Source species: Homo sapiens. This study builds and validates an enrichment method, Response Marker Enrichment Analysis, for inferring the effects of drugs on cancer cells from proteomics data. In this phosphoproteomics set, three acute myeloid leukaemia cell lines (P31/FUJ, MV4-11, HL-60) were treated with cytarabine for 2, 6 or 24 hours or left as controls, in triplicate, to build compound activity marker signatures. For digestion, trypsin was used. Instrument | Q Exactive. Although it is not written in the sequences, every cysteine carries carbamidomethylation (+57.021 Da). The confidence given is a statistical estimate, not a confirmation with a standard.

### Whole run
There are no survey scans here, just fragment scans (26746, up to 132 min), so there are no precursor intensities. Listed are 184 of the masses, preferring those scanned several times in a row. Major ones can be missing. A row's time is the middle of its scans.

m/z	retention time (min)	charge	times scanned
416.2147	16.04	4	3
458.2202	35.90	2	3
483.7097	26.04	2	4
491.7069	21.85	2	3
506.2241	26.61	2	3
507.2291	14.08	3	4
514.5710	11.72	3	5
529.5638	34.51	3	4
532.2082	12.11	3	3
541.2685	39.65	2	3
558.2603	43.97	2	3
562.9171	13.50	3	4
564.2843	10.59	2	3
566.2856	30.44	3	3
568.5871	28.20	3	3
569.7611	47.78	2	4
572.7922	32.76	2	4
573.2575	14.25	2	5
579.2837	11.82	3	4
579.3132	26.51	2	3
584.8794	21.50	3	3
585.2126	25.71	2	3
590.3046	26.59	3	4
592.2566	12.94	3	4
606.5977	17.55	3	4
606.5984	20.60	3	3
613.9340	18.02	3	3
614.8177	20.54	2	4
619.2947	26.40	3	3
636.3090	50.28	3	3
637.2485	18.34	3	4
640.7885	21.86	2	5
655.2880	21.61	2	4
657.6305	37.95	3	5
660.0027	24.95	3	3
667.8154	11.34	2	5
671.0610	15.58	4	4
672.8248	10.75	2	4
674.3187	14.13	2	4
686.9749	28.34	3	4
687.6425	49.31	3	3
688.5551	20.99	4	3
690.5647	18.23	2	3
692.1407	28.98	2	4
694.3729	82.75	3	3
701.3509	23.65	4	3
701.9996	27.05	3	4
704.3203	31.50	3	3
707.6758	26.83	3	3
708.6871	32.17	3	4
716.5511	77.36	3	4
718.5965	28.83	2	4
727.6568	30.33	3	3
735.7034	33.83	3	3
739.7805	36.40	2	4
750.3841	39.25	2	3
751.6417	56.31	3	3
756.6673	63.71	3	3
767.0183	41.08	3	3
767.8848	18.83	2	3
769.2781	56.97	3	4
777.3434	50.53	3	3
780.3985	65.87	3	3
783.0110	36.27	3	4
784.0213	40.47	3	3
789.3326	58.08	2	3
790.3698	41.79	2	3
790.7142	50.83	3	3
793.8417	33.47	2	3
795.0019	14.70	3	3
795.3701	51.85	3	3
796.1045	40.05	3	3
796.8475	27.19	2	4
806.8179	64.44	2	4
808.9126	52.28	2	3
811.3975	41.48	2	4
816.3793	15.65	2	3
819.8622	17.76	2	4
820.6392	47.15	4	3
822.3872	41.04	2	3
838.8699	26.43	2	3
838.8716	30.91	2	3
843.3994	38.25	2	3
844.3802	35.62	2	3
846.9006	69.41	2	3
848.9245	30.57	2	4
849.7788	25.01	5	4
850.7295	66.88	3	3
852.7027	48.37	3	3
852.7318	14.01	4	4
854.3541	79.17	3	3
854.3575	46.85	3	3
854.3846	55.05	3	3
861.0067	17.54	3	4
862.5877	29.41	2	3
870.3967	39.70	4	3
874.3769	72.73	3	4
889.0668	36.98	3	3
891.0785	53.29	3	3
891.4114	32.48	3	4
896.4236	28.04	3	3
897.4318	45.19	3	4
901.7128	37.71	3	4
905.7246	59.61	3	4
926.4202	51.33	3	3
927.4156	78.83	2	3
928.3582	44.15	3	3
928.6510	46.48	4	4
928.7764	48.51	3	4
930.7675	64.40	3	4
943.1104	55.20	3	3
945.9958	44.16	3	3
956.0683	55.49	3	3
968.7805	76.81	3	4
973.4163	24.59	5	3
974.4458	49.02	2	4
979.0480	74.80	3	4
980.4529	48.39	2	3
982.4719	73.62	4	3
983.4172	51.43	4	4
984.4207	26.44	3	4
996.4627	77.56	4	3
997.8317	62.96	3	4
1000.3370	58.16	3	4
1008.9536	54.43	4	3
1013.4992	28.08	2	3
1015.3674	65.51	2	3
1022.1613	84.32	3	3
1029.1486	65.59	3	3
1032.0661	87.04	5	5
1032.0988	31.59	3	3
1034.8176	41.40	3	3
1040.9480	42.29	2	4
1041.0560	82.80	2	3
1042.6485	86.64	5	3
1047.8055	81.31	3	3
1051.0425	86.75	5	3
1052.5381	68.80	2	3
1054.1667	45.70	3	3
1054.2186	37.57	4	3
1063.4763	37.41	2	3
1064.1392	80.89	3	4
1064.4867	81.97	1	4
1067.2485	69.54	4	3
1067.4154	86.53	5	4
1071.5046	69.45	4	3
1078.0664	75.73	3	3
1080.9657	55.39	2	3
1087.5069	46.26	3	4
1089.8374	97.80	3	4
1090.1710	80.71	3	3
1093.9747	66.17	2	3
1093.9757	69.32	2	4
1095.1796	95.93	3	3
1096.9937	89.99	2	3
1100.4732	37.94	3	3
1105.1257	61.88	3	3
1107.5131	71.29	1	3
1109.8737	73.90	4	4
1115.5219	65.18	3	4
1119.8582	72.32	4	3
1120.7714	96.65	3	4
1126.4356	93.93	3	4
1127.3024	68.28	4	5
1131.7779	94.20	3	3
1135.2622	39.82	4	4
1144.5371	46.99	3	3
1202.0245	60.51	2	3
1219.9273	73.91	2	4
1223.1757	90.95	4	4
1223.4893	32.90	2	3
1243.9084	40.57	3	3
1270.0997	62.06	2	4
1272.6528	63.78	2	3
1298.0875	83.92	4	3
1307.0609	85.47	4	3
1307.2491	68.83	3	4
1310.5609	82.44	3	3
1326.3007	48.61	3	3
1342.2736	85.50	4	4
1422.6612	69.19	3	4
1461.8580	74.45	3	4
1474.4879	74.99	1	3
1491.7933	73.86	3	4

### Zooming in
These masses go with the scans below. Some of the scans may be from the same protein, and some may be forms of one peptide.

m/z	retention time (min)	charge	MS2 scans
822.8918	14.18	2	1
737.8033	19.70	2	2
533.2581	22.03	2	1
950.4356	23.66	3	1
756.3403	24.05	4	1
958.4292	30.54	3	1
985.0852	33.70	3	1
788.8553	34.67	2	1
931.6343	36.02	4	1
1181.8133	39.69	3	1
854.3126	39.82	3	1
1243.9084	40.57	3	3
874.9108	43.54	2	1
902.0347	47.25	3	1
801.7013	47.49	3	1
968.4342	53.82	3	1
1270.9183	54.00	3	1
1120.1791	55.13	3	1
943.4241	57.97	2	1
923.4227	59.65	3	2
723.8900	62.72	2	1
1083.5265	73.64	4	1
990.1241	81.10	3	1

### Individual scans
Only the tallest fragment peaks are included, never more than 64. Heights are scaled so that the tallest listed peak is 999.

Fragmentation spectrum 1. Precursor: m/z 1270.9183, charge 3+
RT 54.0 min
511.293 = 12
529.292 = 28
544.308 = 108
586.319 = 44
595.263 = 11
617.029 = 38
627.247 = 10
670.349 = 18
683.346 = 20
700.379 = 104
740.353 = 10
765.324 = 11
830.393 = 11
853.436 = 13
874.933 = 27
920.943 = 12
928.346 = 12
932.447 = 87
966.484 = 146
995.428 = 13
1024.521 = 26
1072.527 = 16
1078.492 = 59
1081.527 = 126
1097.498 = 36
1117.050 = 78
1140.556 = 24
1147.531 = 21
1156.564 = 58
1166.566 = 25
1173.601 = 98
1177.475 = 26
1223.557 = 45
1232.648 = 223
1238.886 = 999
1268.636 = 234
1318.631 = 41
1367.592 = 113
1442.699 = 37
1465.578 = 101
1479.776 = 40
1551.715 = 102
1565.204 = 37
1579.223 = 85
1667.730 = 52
First choice: KEGITGPPADSSKPIGPDDAIDALSSDFTCGS[Phospho]PTAAGK - 0.85 or anything else - 0.15
From: Calpastatin (CAST, P20810)
Fragment assignments:
m/z 544.31: y6
m/z 928.35: y9
m/z 1465.58: y14
m/z 529.29: b5
m/z 586.32: b6
m/z 966.48: b10
m/z 1140.56: b12
m/z 1268.64: b13
m/z 683.35: b14(2+)
m/z 1081.53: b22(2+)
m/z 1117.05: b23(2+)
m/z 1173.60: b24(2+)
m/z 670.35: y8-H3PO4
m/z 830.39: y9-H3PO4
m/z 1078.49: y11-H3PO4
m/z 1367.59: y14-H3PO4
m/z 1551.72: y16-H3PO4
m/z 511.29: b5-H2O
m/z 1072.53: b22-H2O(2+)

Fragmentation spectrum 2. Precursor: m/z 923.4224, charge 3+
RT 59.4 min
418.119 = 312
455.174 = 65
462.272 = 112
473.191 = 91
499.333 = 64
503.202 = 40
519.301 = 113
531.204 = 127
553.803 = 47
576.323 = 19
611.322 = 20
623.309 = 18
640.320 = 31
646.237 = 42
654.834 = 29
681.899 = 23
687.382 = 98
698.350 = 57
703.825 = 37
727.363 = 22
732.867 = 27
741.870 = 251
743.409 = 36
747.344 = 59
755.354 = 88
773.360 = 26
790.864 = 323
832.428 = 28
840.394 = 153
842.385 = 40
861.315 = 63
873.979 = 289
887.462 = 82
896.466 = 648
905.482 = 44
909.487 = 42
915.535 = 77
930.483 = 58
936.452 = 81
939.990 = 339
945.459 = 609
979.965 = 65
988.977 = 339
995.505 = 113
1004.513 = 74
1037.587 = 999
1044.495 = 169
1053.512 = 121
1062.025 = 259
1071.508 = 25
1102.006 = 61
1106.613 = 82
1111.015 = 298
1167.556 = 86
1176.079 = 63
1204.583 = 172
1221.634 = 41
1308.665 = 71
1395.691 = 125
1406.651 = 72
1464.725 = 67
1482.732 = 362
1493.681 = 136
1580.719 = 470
First choice: none found

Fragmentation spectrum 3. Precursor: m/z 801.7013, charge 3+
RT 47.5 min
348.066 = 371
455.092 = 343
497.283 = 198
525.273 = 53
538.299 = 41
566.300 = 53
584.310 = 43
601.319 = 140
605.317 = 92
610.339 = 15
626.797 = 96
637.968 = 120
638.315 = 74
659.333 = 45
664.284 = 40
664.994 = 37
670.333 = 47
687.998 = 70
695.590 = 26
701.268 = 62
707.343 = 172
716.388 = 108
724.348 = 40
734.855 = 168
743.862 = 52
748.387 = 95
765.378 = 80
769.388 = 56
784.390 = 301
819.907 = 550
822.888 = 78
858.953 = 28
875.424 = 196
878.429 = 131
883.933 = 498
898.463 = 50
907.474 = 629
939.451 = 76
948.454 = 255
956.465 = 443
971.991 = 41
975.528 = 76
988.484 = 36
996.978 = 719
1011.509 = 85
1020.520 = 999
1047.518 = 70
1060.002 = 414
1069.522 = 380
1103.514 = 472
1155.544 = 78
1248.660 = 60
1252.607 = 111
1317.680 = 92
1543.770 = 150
First choice: VSGS[Phospho]PEQAVEENLSSYSLDRR - 0.90
From: Transforming acidic coiled-coil-containing protein 3 (TACC3, Q9Y6A5)
Fragment assignments:
m/z 670.33: y11(2+)
m/z 734.86: y12(2+)
m/z 784.39: y13(2+)
m/z 819.91: y14(2+)
m/z 883.93: y15(2+)
m/z 948.45: y16(2+)
m/z 996.98: y17(2+)
m/z 875.42: y15-NH3(2+)
m/z 939.45: y16-H2O(2+)
m/z 1060.00: y19-H3PO4(2+)
m/z 1103.51: y20-H3PO4(2+)

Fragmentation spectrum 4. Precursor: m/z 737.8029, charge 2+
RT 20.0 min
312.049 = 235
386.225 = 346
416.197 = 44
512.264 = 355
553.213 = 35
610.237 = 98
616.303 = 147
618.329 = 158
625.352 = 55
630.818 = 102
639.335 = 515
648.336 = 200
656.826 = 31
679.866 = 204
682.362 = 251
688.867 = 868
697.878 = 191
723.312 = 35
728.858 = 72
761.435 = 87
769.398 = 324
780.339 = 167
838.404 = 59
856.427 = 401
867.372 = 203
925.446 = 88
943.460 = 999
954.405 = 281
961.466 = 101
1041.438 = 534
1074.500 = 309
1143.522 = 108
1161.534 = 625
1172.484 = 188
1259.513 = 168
First choice: TNSMSSSGLGS[Phospho]PNR - 0.99
From: CCR4-NOT transcription complex subunit 2 (CNOT2, Q9NZN8)
Fragment assignments:
m/z 553.21: y4
m/z 610.24: y5
m/z 723.31: y6
m/z 780.34: y7
m/z 867.37: y8
m/z 954.41: y9
m/z 1041.44: y10
m/z 1172.48: y11
m/z 1259.51: y12
m/z 512.26: y5-H3PO4
m/z 682.36: y7-H3PO4
m/z 769.40: y8-H3PO4
m/z 856.43: y9-H3PO4
m/z 943.46: y10-H3PO4
m/z 1074.50: y11-H3PO4
m/z 1161.53: y12-H3PO4

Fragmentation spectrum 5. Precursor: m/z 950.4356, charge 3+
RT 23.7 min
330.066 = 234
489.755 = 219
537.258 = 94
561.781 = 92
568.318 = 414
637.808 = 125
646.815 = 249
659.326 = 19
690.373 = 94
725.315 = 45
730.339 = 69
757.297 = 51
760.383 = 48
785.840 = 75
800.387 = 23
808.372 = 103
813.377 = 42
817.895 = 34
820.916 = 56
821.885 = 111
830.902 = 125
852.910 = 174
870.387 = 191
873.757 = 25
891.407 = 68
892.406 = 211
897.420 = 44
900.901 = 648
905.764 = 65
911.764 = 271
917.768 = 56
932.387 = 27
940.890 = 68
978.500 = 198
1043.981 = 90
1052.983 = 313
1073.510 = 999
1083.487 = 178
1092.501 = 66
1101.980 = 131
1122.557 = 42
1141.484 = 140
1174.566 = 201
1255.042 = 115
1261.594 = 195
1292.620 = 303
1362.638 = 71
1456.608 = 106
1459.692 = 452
First choice: DRAPKPPTDGSTS[Phospho]PTSTPSEDQEALGK - 0.85 or anything else - 0.15
From: Lysine-specific demethylase 2B (KDM2B, Q8NHM5)
Fragment assignments:
m/z 760.38: y7
m/z 1073.51: y10
m/z 537.26: y10(2+)
m/z 1174.57: y11
m/z 1261.59: y12
m/z 1362.64: y13
m/z 1459.69: y14
m/z 730.34: y14(2+)
m/z 1141.48: y22(2+)
m/z 568.32: b5
m/z 978.50: b9
m/z 489.76: b9(2+)
m/z 1122.56: b11
m/z 561.78: b11(2+)
m/z 1043.98: y21-H3PO4(2+)
m/z 1092.50: y22-H3PO4(2+)
m/z 1292.62: b13-H3PO4
m/z 646.82: b13-H3PO4(2+)
m/z 785.84: b15-H2O(2+)
m/z 917.77: precursor-H3PO4(3+)

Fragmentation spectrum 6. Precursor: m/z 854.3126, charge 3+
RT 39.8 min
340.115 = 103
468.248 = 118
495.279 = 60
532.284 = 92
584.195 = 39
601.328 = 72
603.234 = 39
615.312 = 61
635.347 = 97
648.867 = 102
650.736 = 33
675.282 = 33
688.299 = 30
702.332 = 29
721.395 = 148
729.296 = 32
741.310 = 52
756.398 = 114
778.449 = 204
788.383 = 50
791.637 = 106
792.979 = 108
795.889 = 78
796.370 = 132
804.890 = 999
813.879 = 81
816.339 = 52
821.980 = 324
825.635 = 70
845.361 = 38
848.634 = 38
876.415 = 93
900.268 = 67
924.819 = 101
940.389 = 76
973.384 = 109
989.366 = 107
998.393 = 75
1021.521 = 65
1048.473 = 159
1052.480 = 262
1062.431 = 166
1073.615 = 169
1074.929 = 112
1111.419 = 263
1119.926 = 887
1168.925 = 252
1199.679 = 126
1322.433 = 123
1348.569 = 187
First choice: SHDEDSERCS[Phospho]DDGDNFFSFSK - 0.50 or SHDEDS[Phospho]ERCSDDGDNFFSFSK - 0.35
Positional isomers that this scan does not fully resolve.
From: Zinc finger protein 597 (ZNF597, Q96LX8)
Fragment assignments (top candidate):
m/z 468.25: y4
m/z 615.31: y5
m/z 876.42: y7
m/z 1048.47: y9
m/z 989.37: y16(2+)
m/z 1111.42: y18(2+)
m/z 1168.93: y19(2+)
m/z 584.20: b5
m/z 900.27: b15(2+)
m/z 940.39: y16-H3PO4(2+)
m/z 1062.43: y18-H3PO4(2+)
m/z 1119.93: y19-H3PO4(2+)
m/z 650.74: b11-H3PO4(2+)
m/z 924.82: b16-H3PO4(2+)
m/z 848.63: precursor-NH3(3+)

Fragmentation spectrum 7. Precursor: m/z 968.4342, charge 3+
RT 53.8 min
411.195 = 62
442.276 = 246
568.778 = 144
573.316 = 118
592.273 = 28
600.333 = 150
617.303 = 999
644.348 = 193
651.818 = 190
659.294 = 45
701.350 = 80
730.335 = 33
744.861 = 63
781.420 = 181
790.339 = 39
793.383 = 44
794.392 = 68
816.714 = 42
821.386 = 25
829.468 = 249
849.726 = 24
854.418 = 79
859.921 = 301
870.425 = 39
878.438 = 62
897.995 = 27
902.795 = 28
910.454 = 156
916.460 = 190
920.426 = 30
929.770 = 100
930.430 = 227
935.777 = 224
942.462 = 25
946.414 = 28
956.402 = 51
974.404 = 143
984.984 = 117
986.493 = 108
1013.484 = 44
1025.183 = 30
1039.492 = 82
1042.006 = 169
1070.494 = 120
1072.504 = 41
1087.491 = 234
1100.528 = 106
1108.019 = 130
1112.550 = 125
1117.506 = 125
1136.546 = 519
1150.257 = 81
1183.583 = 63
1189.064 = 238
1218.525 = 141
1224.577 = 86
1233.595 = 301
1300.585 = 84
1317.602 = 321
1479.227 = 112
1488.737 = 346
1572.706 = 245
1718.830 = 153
First choice: EDLAYMNHIMVSVS[Phospho]PPEEHAMPIGR - 0.99
From: Transcription factor ETV6 (ETV6, P41212)
Fragment assignments:
m/z 442.28: y4
m/z 573.32: y5
m/z 644.35: y6
m/z 781.42: y7
m/z 910.45: y8
m/z 1039.49: y9
m/z 1136.55: y10
m/z 568.78: y10(2+)
m/z 1233.60: y11
m/z 617.30: y11(2+)
m/z 974.40: b8
m/z 1087.49: b9
m/z 1218.53: b10
m/z 1317.60: b11
m/z 659.29: b11(2+)
m/z 651.82: y12-H3PO4(2+)
m/z 701.35: y13-H3PO4(2+)
m/z 1488.74: y14-H3PO4
m/z 744.86: y14-H3PO4(2+)
m/z 794.39: y15-H3PO4(2+)
m/z 1718.83: y16-H3PO4
m/z 859.92: y16-H3PO4(2+)
m/z 916.46: y17-H3PO4(2+)
m/z 984.98: y18-H3PO4(2+)
m/z 1042.01: y19-H3PO4(2+)
m/z 1189.06: y21-H3PO4(2+)
m/z 1224.58: y22-H3PO4(2+)
m/z 411.20: b4-H2O
m/z 956.40: b8-H2O
m/z 1300.59: b11-NH3
m/z 1572.71: b14-H3PO4
m/z 935.78: precursor-H3PO4(3+)

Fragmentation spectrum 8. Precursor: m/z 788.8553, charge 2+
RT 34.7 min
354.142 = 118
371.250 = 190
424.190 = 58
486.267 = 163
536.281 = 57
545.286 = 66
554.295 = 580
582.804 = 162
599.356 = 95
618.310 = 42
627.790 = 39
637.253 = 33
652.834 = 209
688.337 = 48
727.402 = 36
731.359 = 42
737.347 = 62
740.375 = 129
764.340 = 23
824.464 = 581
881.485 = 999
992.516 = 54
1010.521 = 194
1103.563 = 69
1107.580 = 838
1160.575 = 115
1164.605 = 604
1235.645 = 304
First choice: SSS[Phospho]AGPEGPQLDVPR - 0.55 or SS[Phospho]SAGPEGPQLDVPR - 0.25 or S[Phospho]SSAGPEGPQLDVPR - 0.20
Positional isomers that this scan does not fully resolve.
From: Protein CBFA2T3 (CBFA2T3, O75081)
Fragment assignments (top candidate):
m/z 486.27: y4
m/z 599.36: y5
m/z 727.40: y6
m/z 824.46: y7
m/z 881.49: y8
m/z 1010.52: y9
m/z 1107.58: y10
m/z 554.30: y10(2+)
m/z 1164.61: y11
m/z 582.80: y11(2+)
m/z 1235.65: y12
m/z 618.31: y12(2+)
m/z 992.52: y9-H2O
m/z 545.29: y10-H2O(2+)
m/z 652.83: y13-H3PO4(2+)

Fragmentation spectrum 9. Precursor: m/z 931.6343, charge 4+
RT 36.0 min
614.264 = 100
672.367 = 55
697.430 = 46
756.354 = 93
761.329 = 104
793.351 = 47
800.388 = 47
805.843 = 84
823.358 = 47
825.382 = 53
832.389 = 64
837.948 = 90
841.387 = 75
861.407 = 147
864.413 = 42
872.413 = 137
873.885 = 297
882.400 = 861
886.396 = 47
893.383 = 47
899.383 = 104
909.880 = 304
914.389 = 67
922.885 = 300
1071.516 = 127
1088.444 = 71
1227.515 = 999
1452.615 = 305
First choice: no confident match

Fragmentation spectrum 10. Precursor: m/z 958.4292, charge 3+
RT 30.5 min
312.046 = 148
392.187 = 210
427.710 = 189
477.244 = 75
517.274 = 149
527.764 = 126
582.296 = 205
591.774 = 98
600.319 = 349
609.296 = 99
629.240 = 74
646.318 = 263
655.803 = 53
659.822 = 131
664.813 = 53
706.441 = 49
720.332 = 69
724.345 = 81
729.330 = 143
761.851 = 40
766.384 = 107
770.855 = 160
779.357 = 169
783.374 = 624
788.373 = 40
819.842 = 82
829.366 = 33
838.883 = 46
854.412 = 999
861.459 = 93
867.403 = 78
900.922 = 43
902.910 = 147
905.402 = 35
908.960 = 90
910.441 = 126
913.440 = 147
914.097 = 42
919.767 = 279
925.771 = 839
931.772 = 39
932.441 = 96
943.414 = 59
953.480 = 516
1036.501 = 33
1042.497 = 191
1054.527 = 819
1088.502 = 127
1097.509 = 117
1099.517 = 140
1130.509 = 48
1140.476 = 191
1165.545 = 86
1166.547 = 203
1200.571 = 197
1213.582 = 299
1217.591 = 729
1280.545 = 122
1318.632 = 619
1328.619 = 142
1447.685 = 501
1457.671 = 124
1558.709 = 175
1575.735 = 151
First choice: RAPSTS[Phospho]PSFEGTQETYTVAHEENVR - 0.50 or RAPSTSPS[Phospho]FEGTQETYTVAHEENVR - 0.25 or RAPS[Phospho]TSPSFEGTQETYTVAHEENVR - 0.15 or RAPST[Phospho]SPSFEGTQETYTVAHEENVR - 0.10
Positional isomers that this scan does not fully resolve.
From: MAPK regulated corepressor interacting protein 2 (MCRIP2, Q9BUT9)
Fragment assignments (top candidate):
m/z 517.27: y4
m/z 646.32: y5
m/z 783.37: y6
m/z 392.19: y6(2+)
m/z 854.41: y7
m/z 427.71: y7(2+)
m/z 953.48: y8
m/z 477.24: y8(2+)
m/z 1054.53: y9
m/z 527.76: y9(2+)
m/z 1217.59: y10
m/z 609.30: y10(2+)
m/z 1318.63: y11
m/z 659.82: y11(2+)
m/z 1447.69: y12
m/z 724.35: y12(2+)
m/z 1575.74: y13
m/z 788.37: y13(2+)
m/z 867.40: y15(2+)
m/z 1097.51: y19(2+)
m/z 1140.48: b10
m/z 779.36: y13-H2O(2+)
m/z 1088.50: y19-H2O(2+)
m/z 582.30: b6-H3PO4
m/z 766.38: b8-H3PO4
m/z 913.44: b9-H3PO4
m/z 1042.50: b10-H3PO4
m/z 1099.52: b11-H3PO4
m/z 1200.57: b12-H3PO4
m/z 1280.55: b12-H2O
m/z 1328.62: b13-H3PO4
m/z 664.81: b13-H3PO4(2+)
m/z 1457.67: b14-H3PO4
m/z 729.33: b14-H3PO4(2+)
m/z 1558.71: b15-H3PO4
m/z 819.84: b15-H2O(2+)
m/z 925.77: precursor-H3PO4(3+)

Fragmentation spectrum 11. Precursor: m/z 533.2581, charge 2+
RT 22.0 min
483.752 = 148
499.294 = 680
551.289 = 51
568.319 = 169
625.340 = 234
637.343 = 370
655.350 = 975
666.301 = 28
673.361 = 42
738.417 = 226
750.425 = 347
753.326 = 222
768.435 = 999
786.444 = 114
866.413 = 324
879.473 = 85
First choice: AQISS[Phospho]PNLR - 0.98
From: SH3 and PX domain-containing protein 2A (SH3PXD2A, Q5TCZ1)
Fragment assignments:
m/z 499.29: y4
m/z 666.30: y5
m/z 753.33: y6
m/z 866.41: y7
m/z 568.32: y5-H3PO4
m/z 655.35: y6-H3PO4
m/z 768.44: y7-H3PO4

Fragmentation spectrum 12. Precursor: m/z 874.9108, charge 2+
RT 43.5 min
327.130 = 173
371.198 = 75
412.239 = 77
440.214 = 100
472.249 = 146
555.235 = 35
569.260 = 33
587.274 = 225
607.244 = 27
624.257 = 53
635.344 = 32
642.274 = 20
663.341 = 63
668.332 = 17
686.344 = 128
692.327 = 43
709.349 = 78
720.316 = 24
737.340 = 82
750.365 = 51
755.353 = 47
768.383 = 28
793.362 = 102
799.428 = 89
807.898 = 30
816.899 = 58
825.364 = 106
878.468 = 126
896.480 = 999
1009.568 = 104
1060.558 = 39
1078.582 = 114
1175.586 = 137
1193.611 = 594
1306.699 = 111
First choice: ETNLDS[Phospho]LPLVDTHSK - 0.99
From: Vimentin (VIM, P08670)
Fragment assignments:
m/z 472.25: y4
m/z 587.27: y5
m/z 686.34: y6
m/z 799.43: y7
m/z 896.48: y8
m/z 1009.57: y9
m/z 569.26: y5-H2O
m/z 668.33: y6-H2O
m/z 878.47: y8-H2O
m/z 1078.58: y10-H3PO4
m/z 1193.61: y11-H3PO4
m/z 1306.70: y12-H3PO4
m/z 327.13: b3-H2O
m/z 440.21: b4-H2O
m/z 555.24: b5-H2O
m/z 642.27: b6-H3PO4
m/z 755.35: b7-H3PO4
m/z 709.35: b13-H3PO4(2+)
m/z 663.34: PLVDTH internal

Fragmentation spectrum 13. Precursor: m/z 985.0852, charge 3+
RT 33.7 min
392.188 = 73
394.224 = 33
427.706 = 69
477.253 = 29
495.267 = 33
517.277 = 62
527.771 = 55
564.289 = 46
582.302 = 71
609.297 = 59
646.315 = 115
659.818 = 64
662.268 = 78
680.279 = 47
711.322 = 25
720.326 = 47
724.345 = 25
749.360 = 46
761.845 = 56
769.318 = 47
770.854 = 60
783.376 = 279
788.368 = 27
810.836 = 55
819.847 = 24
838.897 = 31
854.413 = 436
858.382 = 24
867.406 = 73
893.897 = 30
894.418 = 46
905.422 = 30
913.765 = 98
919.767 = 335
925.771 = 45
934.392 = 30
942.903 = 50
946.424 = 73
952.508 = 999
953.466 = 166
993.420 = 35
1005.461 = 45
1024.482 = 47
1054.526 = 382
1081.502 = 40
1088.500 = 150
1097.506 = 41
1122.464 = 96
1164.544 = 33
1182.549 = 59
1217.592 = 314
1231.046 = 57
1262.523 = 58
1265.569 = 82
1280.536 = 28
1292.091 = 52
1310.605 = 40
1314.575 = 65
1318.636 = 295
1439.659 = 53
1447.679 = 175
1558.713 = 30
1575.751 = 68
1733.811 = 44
First choice: RAPSTS[Phospho]PS[Phospho]FEGTQETYTVAHEENVR - 0.55 or RAPS[Phospho]TSPS[Phospho]FEGTQETYTVAHEENVR - 0.35
Positional isomers that this scan does not fully resolve.
From: MAPK regulated corepressor interacting protein 2 (MCRIP2, Q9BUT9)
Fragment assignments (top candidate):
m/z 517.28: y4
m/z 646.32: y5
m/z 783.38: y6
m/z 392.19: y6(2+)
m/z 854.41: y7
m/z 427.71: y7(2+)
m/z 953.47: y8
m/z 1054.53: y9
m/z 527.77: y9(2+)
m/z 1217.59: y10
m/z 609.30: y10(2+)
m/z 1318.64: y11
m/z 659.82: y11(2+)
m/z 1447.68: y12
m/z 724.35: y12(2+)
m/z 1575.75: y13
m/z 788.37: y13(2+)
m/z 838.90: y14(2+)
m/z 1733.81: y15
m/z 867.41: y15(2+)
m/z 1005.46: y17(2+)
m/z 680.28: b6
m/z 1558.71: y13-NH3
m/z 1088.50: y19-H3PO4(2+)
m/z 1262.52: y21-H2O(2+)
m/z 1314.58: y23-H3PO4(2+)
m/z 394.22: b4-H2O
m/z 495.27: b5-H2O
m/z 582.30: b6-H3PO4
m/z 662.27: b6-H2O
m/z 993.42: b9-H3PO4
m/z 1122.46: b10-H3PO4
m/z 1280.54: b12-H3PO4
m/z 769.32: b14-H3PO4(2+)
m/z 819.85: b15-H3PO4(2+)

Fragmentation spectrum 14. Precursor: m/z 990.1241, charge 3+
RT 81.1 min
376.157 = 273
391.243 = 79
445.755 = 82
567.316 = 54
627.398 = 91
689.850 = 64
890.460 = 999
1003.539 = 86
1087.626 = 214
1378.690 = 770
First choice: FFAGS[Phospho]QEPMATFPVPYDLPPELYGSK - 0.30 or FFAGSQEPMAT[Phospho]FPVPYDLPPELYGSK - 0.25 or anything else - 0.45
Positional isomers that this scan does not fully resolve.
From: Tyrosyl-DNA phosphodiesterase 1 (TDP1, Q9NUW8), if the peptide is right
Fragment assignments (top candidate):
m/z 567.32: y5
m/z 890.46: y8
m/z 1003.54: y9
m/z 1378.69: y12
m/z 689.85: y12(2+)

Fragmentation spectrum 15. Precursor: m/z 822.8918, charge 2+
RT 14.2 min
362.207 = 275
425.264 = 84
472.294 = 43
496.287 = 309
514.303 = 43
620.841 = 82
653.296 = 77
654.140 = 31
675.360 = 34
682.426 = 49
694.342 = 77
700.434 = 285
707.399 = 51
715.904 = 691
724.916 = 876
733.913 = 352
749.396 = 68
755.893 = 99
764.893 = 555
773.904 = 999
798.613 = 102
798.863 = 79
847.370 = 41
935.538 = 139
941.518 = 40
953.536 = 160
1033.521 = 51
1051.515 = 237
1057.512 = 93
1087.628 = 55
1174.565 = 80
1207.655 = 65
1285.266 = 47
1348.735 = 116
First choice: KINS[Phospho]APSS[Phospho]PIKTNK - 0.80 or KINS[Phospho]APS[Phospho]SPIKTNK - 0.05
Positional isomers that this scan does not fully resolve.
From: Transcription factor E2F8 (E2F8, A0AVK6)
Fragment assignments (top candidate):
m/z 362.21: y3
m/z 700.43: y6
m/z 1051.52: y9
m/z 472.29: y4-H2O
m/z 682.43: y6-H2O
m/z 953.54: y9-H3PO4
m/z 1033.52: y9-H2O
m/z 496.29: b5-H3PO4
m/z 847.37: b8-H3PO4
m/z 1057.51: b10-H3PO4
m/z 773.90: precursor-H3PO4(2+)

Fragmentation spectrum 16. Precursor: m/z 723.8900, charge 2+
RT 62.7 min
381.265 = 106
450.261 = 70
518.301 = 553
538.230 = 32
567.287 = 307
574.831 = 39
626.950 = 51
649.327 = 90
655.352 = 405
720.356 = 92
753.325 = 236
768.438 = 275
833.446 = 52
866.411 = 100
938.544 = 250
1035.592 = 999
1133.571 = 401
First choice: LSLPGLLSQVS[Phospho]PR - 0.80 or LSLPGLLS[Phospho]QVSPR - 0.10
Positional isomers that this scan does not fully resolve.
From: Alsin (ALS2, Q96Q42)
Fragment assignments (top candidate):
m/z 538.23: y4
m/z 753.33: y6
m/z 866.41: y7
m/z 1133.57: y10
m/z 567.29: y10(2+)
m/z 655.35: y6-H3PO4
m/z 768.44: y7-H3PO4
m/z 938.54: y9-H3PO4
m/z 1035.59: y10-H3PO4
m/z 518.30: y10-H3PO4(2+)

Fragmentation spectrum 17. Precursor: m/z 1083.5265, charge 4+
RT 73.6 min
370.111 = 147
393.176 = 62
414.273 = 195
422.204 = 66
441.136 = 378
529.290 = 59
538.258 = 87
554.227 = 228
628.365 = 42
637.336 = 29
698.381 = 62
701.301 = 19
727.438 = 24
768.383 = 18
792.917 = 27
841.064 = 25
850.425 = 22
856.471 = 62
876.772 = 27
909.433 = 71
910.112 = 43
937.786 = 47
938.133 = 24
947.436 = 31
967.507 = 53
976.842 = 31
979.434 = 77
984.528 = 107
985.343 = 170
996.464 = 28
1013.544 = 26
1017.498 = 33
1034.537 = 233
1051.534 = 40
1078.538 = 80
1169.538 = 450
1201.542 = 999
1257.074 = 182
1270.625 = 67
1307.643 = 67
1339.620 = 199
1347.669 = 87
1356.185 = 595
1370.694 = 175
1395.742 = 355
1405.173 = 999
First choice: S[Phospho]HSVGGPLQNIDFTQRPFHGIS[Phospho]TVSLPNSLQEVVDPLGK - 0.15 or S[Phospho]HS[Phospho]VGGPLQNIDFTQRPFHGISTVSLPNSLQEVVDPLGK - 0.10 or S[Phospho]HSVGGPLQNIDFTQRPFHGIST[Phospho]VSLPNSLQEVVDPLGK - 0.05 or S[Phospho]HSVGGPLQNIDFTQRPFHGISTVS[Phospho]LPNSLQEVVDPLGK - 0.05 or anything else - 0.65
Positional isomers that this scan does not fully resolve.
From: DENN domain-containing protein 4C (DENND4C, Q5VZ89), if the peptide is right
Fragment assignments (top candidate):
m/z 414.27: y4
m/z 529.29: y5
m/z 628.37: y6
m/z 727.44: y7
m/z 856.47: y8
m/z 984.53: y9
m/z 1395.74: y13
m/z 698.38: y13(2+)
m/z 909.43: b16(2+)
m/z 967.51: y9-NH3

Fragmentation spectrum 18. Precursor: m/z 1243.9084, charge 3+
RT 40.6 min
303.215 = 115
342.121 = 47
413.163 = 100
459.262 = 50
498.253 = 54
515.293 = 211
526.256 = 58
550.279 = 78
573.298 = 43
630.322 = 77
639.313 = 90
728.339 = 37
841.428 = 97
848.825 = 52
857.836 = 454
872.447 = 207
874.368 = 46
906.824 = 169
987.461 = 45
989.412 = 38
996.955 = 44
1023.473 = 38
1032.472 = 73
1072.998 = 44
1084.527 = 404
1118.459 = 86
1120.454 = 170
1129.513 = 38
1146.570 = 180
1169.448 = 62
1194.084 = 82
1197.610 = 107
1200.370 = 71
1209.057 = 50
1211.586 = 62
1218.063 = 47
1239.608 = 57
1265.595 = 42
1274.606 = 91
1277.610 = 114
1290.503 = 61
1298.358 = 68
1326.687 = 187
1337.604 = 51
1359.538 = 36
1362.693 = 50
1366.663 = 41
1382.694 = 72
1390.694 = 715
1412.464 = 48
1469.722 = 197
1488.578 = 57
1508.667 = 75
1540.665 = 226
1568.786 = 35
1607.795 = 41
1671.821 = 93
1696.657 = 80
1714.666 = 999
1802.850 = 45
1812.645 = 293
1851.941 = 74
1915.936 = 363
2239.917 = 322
First choice: KYTLENKEEGSLS[Phospho]DTEADAVSGQLPDPTTNPSAGK - 0.25 or KYTLENKEEGS[Phospho]LSDTEADAVSGQLPDPTTNPSAGK - 0.25 or KYT[Phospho]LENKEEGSLSDTEADAVSGQLPDPTTNPSAGK - 0.20 or KYTLENKEEGSLSDT[Phospho]EADAVSGQLPDPTTNPSAGK - 0.15
Positional isomers that this scan does not fully resolve.
From: Leucine-rich repeat-containing protein 47 (LRRC47, Q8N1G4)
Fragment assignments (top candidate):
m/z 573.30: y6
m/z 872.45: y9
m/z 1084.53: y11
m/z 1197.61: y12
m/z 1382.69: y14
m/z 1469.72: y15
m/z 1568.79: y16
m/z 996.96: b18-H3PO4(2+)
m/z 1032.47: b19-H3PO4(2+)
m/z 1218.06: b23-H3PO4(2+)
m/z 1274.61: b24-H3PO4(2+)

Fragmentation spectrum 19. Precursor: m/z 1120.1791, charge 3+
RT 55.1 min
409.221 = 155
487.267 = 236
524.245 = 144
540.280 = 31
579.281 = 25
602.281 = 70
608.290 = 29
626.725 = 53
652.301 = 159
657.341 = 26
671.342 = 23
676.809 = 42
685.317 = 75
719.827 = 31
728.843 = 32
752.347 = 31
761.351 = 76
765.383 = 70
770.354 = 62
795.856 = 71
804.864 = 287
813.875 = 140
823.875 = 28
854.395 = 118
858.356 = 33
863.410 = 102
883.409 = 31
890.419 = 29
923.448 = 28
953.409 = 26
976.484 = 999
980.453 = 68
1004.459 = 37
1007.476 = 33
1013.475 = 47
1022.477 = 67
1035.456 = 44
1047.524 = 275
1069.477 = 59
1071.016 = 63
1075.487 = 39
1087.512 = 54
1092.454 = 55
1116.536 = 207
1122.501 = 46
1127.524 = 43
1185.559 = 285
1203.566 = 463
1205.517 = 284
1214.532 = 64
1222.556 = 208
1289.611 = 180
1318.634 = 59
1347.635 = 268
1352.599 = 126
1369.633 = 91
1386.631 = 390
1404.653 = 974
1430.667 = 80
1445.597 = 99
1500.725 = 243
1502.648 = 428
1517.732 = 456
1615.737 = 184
First choice: QNPTVGSHCAGLFSTSVLGGSSS[Phospho]APNLQDYAR - 0.85 or anything else - 0.15
From: Inositol hexakisphosphate and diphosphoinositol-pentakisphosphate kinase 2 (PPIP5K2, O43314)
Fragment assignments:
m/z 409.22: y3
m/z 524.25: y4
m/z 652.30: y5
m/z 765.38: y6
m/z 976.48: y8
m/z 1047.52: y9
m/z 1214.53: y10
m/z 1445.60: y13
m/z 1502.65: y14
m/z 1615.74: y15
m/z 540.28: b5
m/z 1222.56: b12
m/z 1369.63: b13
m/z 685.32: b13(2+)
m/z 728.84: b14(2+)
m/z 1116.54: y10-H3PO4
m/z 1203.57: y11-H3PO4
m/z 602.28: y11-H3PO4(2+)
m/z 1347.64: y13-H3PO4
m/z 1404.65: y14-H3PO4
m/z 1517.73: y15-H3PO4
m/z 579.28: b6-H2O
m/z 1092.45: b11-NH3
m/z 1205.52: b12-NH3
m/z 1352.60: b13-NH3
m/z 676.81: b13-NH3(2+)
m/z 719.83: b14-H2O(2+)
m/z 770.35: b15-H2O(2+)
m/z 813.88: b16-H2O(2+)
m/z 863.41: b17-H2O(2+)
m/z 1087.51: precursor-H3PO4(3+)

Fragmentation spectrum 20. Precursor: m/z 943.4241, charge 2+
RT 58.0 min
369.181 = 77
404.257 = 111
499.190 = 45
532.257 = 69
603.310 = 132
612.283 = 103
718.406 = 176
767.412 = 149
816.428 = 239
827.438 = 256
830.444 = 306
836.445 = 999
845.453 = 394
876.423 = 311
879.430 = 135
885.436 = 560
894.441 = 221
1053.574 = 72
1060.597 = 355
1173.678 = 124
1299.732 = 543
First choice: SS[Phospho]PHGS[Phospho]LGSVVNSLSGLK - 0.60 or S[Phospho]SPHGS[Phospho]LGSVVNSLSGLK - 0.25 or anything else - 0.15
Positional isomers that this scan does not fully resolve.
From: DENN domain-containing protein 4C (DENND4C, Q5VZ89)
Fragment assignments (top candidate):
m/z 404.26: y4
m/z 718.41: y7
m/z 1060.60: y11
m/z 1173.68: y12
m/z 1299.73: y14-H3PO4
m/z 767.41: y16-H3PO4(2+)
m/z 894.44: precursor-H3PO4(2+)

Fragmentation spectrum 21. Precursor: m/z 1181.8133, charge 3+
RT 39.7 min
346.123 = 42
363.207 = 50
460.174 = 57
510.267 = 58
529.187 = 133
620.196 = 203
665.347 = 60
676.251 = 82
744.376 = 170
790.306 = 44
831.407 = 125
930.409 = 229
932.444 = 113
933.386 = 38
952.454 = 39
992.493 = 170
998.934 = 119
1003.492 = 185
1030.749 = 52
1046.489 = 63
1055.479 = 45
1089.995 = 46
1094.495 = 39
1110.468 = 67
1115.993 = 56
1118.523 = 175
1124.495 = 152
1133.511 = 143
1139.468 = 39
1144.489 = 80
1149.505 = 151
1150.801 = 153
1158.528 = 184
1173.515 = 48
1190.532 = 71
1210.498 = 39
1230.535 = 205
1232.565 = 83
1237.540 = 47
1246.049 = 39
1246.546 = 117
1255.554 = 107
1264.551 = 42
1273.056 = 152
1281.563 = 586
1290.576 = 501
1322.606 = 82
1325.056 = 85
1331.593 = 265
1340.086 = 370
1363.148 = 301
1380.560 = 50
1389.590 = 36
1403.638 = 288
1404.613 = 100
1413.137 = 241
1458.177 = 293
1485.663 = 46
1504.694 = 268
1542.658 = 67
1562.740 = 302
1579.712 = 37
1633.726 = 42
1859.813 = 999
First choice: [Acetyl]-SSENCFVAENSS[Phospho]LHPESGQENDATSPHFSTR - 0.85 or [Acetyl]-SSENCFVAENS[Phospho]SLHPESGQENDATSPHFSTR - 0.10
Positional isomers that this scan does not fully resolve.
From: Early activation antigen CD69 (CD69, Q07108)
Fragment assignments (top candidate):
m/z 510.27: y4
m/z 744.38: y6
m/z 831.41: y7
m/z 932.44: y8
m/z 1003.49: y9
m/z 1118.52: y10
m/z 1232.57: y11
m/z 1633.73: y15
m/z 1859.81: y17
m/z 930.41: y17(2+)
m/z 998.93: y18(2+)
m/z 1055.48: y19(2+)
m/z 1542.66: y27(2+)
m/z 346.12: b3
m/z 620.20: b5
m/z 1046.49: y19-H2O(2+)
m/z 1090.00: y20-H3PO4(2+)
m/z 1133.51: y21-H3PO4(2+)
m/z 1190.53: y22-H3PO4(2+)
m/z 1290.58: y24-H3PO4(2+)
m/z 1340.09: y25-H3PO4(2+)
m/z 1380.56: y25-NH3(2+)

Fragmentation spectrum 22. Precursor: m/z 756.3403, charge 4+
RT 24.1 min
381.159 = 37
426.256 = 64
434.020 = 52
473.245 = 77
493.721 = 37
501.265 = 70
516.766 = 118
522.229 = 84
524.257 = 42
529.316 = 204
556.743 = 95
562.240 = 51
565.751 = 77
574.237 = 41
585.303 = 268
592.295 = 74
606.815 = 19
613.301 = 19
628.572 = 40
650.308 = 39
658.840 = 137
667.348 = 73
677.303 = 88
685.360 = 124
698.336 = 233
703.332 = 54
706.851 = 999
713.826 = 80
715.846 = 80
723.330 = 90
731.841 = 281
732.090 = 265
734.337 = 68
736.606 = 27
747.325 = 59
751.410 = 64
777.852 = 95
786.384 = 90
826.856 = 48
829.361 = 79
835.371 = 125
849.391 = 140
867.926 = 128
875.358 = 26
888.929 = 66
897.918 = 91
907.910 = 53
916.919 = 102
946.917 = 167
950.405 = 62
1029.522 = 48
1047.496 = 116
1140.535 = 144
First choice: RSS[Phospho]LPLDHGSPAQENPESEKSS[Phospho]PAVSR - 0.40 or RS[Phospho]SLPLDHGSPAQENPESEKSS[Phospho]PAVSR - 0.30 or RSS[Phospho]LPLDHGSPAQENPESEKS[Phospho]SPAVSR - 0.10 or RS[Phospho]SLPLDHGSPAQENPESEKS[Phospho]SPAVSR - 0.05 or anything else - 0.15
Positional isomers that this scan does not fully resolve.
From: DENN domain-containing protein 4C (DENND4C, Q5VZ89)
Fragment assignments (top candidate):
m/z 529.32: y5
m/z 677.30: y12(2+)
m/z 734.34: y13(2+)
m/z 946.92: y17(2+)
m/z 849.39: b7
m/z 493.72: b8(2+)
m/z 522.23: b9(2+)
m/z 565.75: b10(2+)
m/z 713.83: b13(2+)
m/z 835.37: b15(2+)
m/z 747.33: b20(3+)
m/z 685.36: y7-H3PO4
m/z 1029.52: y10-H3PO4
m/z 897.92: y17-H3PO4(2+)
m/z 751.41: b7-H3PO4
m/z 473.25: b9-H3PO4(2+)
m/z 516.77: b10-H3PO4(2+)
m/z 556.74: b10-H2O(2+)
m/z 786.38: b15-H3PO4(2+)
m/z 826.86: b15-NH3(2+)
m/z 731.84: precursor-H3PO4(4+)
m/z 732.09: precursor-H3PO4(4+)+i

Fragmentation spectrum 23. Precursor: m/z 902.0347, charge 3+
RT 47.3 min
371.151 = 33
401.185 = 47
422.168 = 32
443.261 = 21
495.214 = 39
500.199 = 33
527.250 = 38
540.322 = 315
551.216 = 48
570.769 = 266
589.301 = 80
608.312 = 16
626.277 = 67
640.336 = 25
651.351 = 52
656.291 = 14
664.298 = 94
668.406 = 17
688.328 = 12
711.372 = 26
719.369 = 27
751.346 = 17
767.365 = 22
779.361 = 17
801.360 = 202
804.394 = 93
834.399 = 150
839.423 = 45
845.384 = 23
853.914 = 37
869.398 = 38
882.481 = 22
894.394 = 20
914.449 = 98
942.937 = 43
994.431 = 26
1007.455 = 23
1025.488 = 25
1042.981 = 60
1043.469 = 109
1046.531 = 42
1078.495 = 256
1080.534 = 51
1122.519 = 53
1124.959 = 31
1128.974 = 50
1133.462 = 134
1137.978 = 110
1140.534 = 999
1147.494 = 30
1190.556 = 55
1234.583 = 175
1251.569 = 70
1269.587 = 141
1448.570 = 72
First choice: WKGYTS[Phospho]DDDTWEPEIHLEDCK - 0.40 or WKGYT[Phospho]SDDDTWEPEIHLEDCK - 0.25 or WKGY[Phospho]TSDDDTWEPEIHLEDCK - 0.15 or WKGYTSDDDT[Phospho]WEPEIHLEDCK - 0.05
Positional isomers that this scan does not fully resolve.
From: M-phase phosphoprotein 8 (MPHOSPH8, Q99549)
Fragment assignments (top candidate):
m/z 422.17: y3
m/z 551.22: y4
m/z 664.30: y5
m/z 801.36: y6
m/z 401.19: y6(2+)
m/z 914.45: y7
m/z 1043.47: y8
m/z 1140.53: y9
m/z 570.77: y9(2+)
m/z 1269.59: y10
m/z 1025.49: y8-H2O
m/z 1122.52: y9-H2O
m/z 1251.57: y10-H2O
m/z 626.28: y10-H2O(2+)
m/z 1133.46: b18-NH3(2+)

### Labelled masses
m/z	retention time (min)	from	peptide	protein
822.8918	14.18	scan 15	KINS[Phospho]APSS[Phospho]PIKTNK (site uncertain)	E2F8
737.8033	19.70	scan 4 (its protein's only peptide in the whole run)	TNSMSSSGLGS[Phospho]PNR	CNOT2 (rests on one peptide)
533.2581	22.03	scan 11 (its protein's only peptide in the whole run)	AQISS[Phospho]PNLR	SH3PXD2A (rests on one peptide)
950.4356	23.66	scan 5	DRAPKPPTDGSTS[Phospho]PTSTPSEDQEALGK	KDM2B
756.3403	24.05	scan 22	RSS[Phospho]LPLDHGSPAQENPESEKSS[Phospho]PAVSR (site uncertain)	DENND4C
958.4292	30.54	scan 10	RAPSTS[Phospho]PSFEGTQETYTVAHEENVR (site uncertain)	MCRIP2
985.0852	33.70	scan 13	RAPSTS[Phospho]PS[Phospho]FEGTQETYTVAHEENVR (site uncertain)	MCRIP2
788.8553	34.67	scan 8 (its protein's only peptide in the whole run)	SSS[Phospho]AGPEGPQLDVPR (site uncertain)	CBFA2T3 (rests on one peptide)
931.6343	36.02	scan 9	unlabelled	-
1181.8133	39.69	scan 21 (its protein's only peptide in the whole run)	[Acetyl]-SSENCFVAENSS[Phospho]LHPESGQENDATSPHFSTR (site uncertain)	CD69 (rests on one peptide)
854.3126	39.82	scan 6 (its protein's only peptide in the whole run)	SHDEDSERCS[Phospho]DDGDNFFSFSK (site uncertain)	ZNF597 (rests on one peptide)
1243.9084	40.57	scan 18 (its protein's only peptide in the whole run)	KYTLENKEEGSLS[Phospho]DTEADAVSGQLPDPTTNPSAGK (site uncertain)	LRRC47 (rests on one peptide)
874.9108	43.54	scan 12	ETNLDS[Phospho]LPLVDTHSK	VIM
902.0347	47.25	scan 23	WKGYTS[Phospho]DDDTWEPEIHLEDCK (site uncertain)	MPHOSPH8
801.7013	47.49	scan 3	VSGS[Phospho]PEQAVEENLSSYSLDRR	TACC3
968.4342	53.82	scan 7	EDLAYMNHIMVSVS[Phospho]PPEEHAMPIGR	ETV6
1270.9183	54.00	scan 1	KEGITGPPADSSKPIGPDDAIDALSSDFTCGS[Phospho]PTAAGK	CAST
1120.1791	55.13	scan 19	QNPTVGSHCAGLFSTSVLGGSSS[Phospho]APNLQDYAR	PPIP5K2
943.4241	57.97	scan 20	SS[Phospho]PHGS[Phospho]LGSVVNSLSGLK (site uncertain)	DENND4C
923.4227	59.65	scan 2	unlabelled	-
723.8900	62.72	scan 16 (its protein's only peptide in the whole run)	LSLPGLLSQVS[Phospho]PR (site uncertain)	ALS2 (rests on one peptide)
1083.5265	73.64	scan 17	S[Phospho]HSVGGPLQNIDFTQRPFHGIS[Phospho]TVSLPNSLQEVVDPLGK (only a guess)	DENND4C, if the peptide is right
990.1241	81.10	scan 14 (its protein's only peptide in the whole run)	FFAGS[Phospho]QEPMATFPVPYDLPPELYGSK (only a guess)	TDP1, if the peptide is right (rests on one peptide)

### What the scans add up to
- Scans 20 and 22: 2 peptides of DENN domain-containing protein 4C (DENND4C, Q5VZ89). These scans cover residues 1276-1302 and 1332-1349 of its 1909 residues. Scan 17 may belong here too.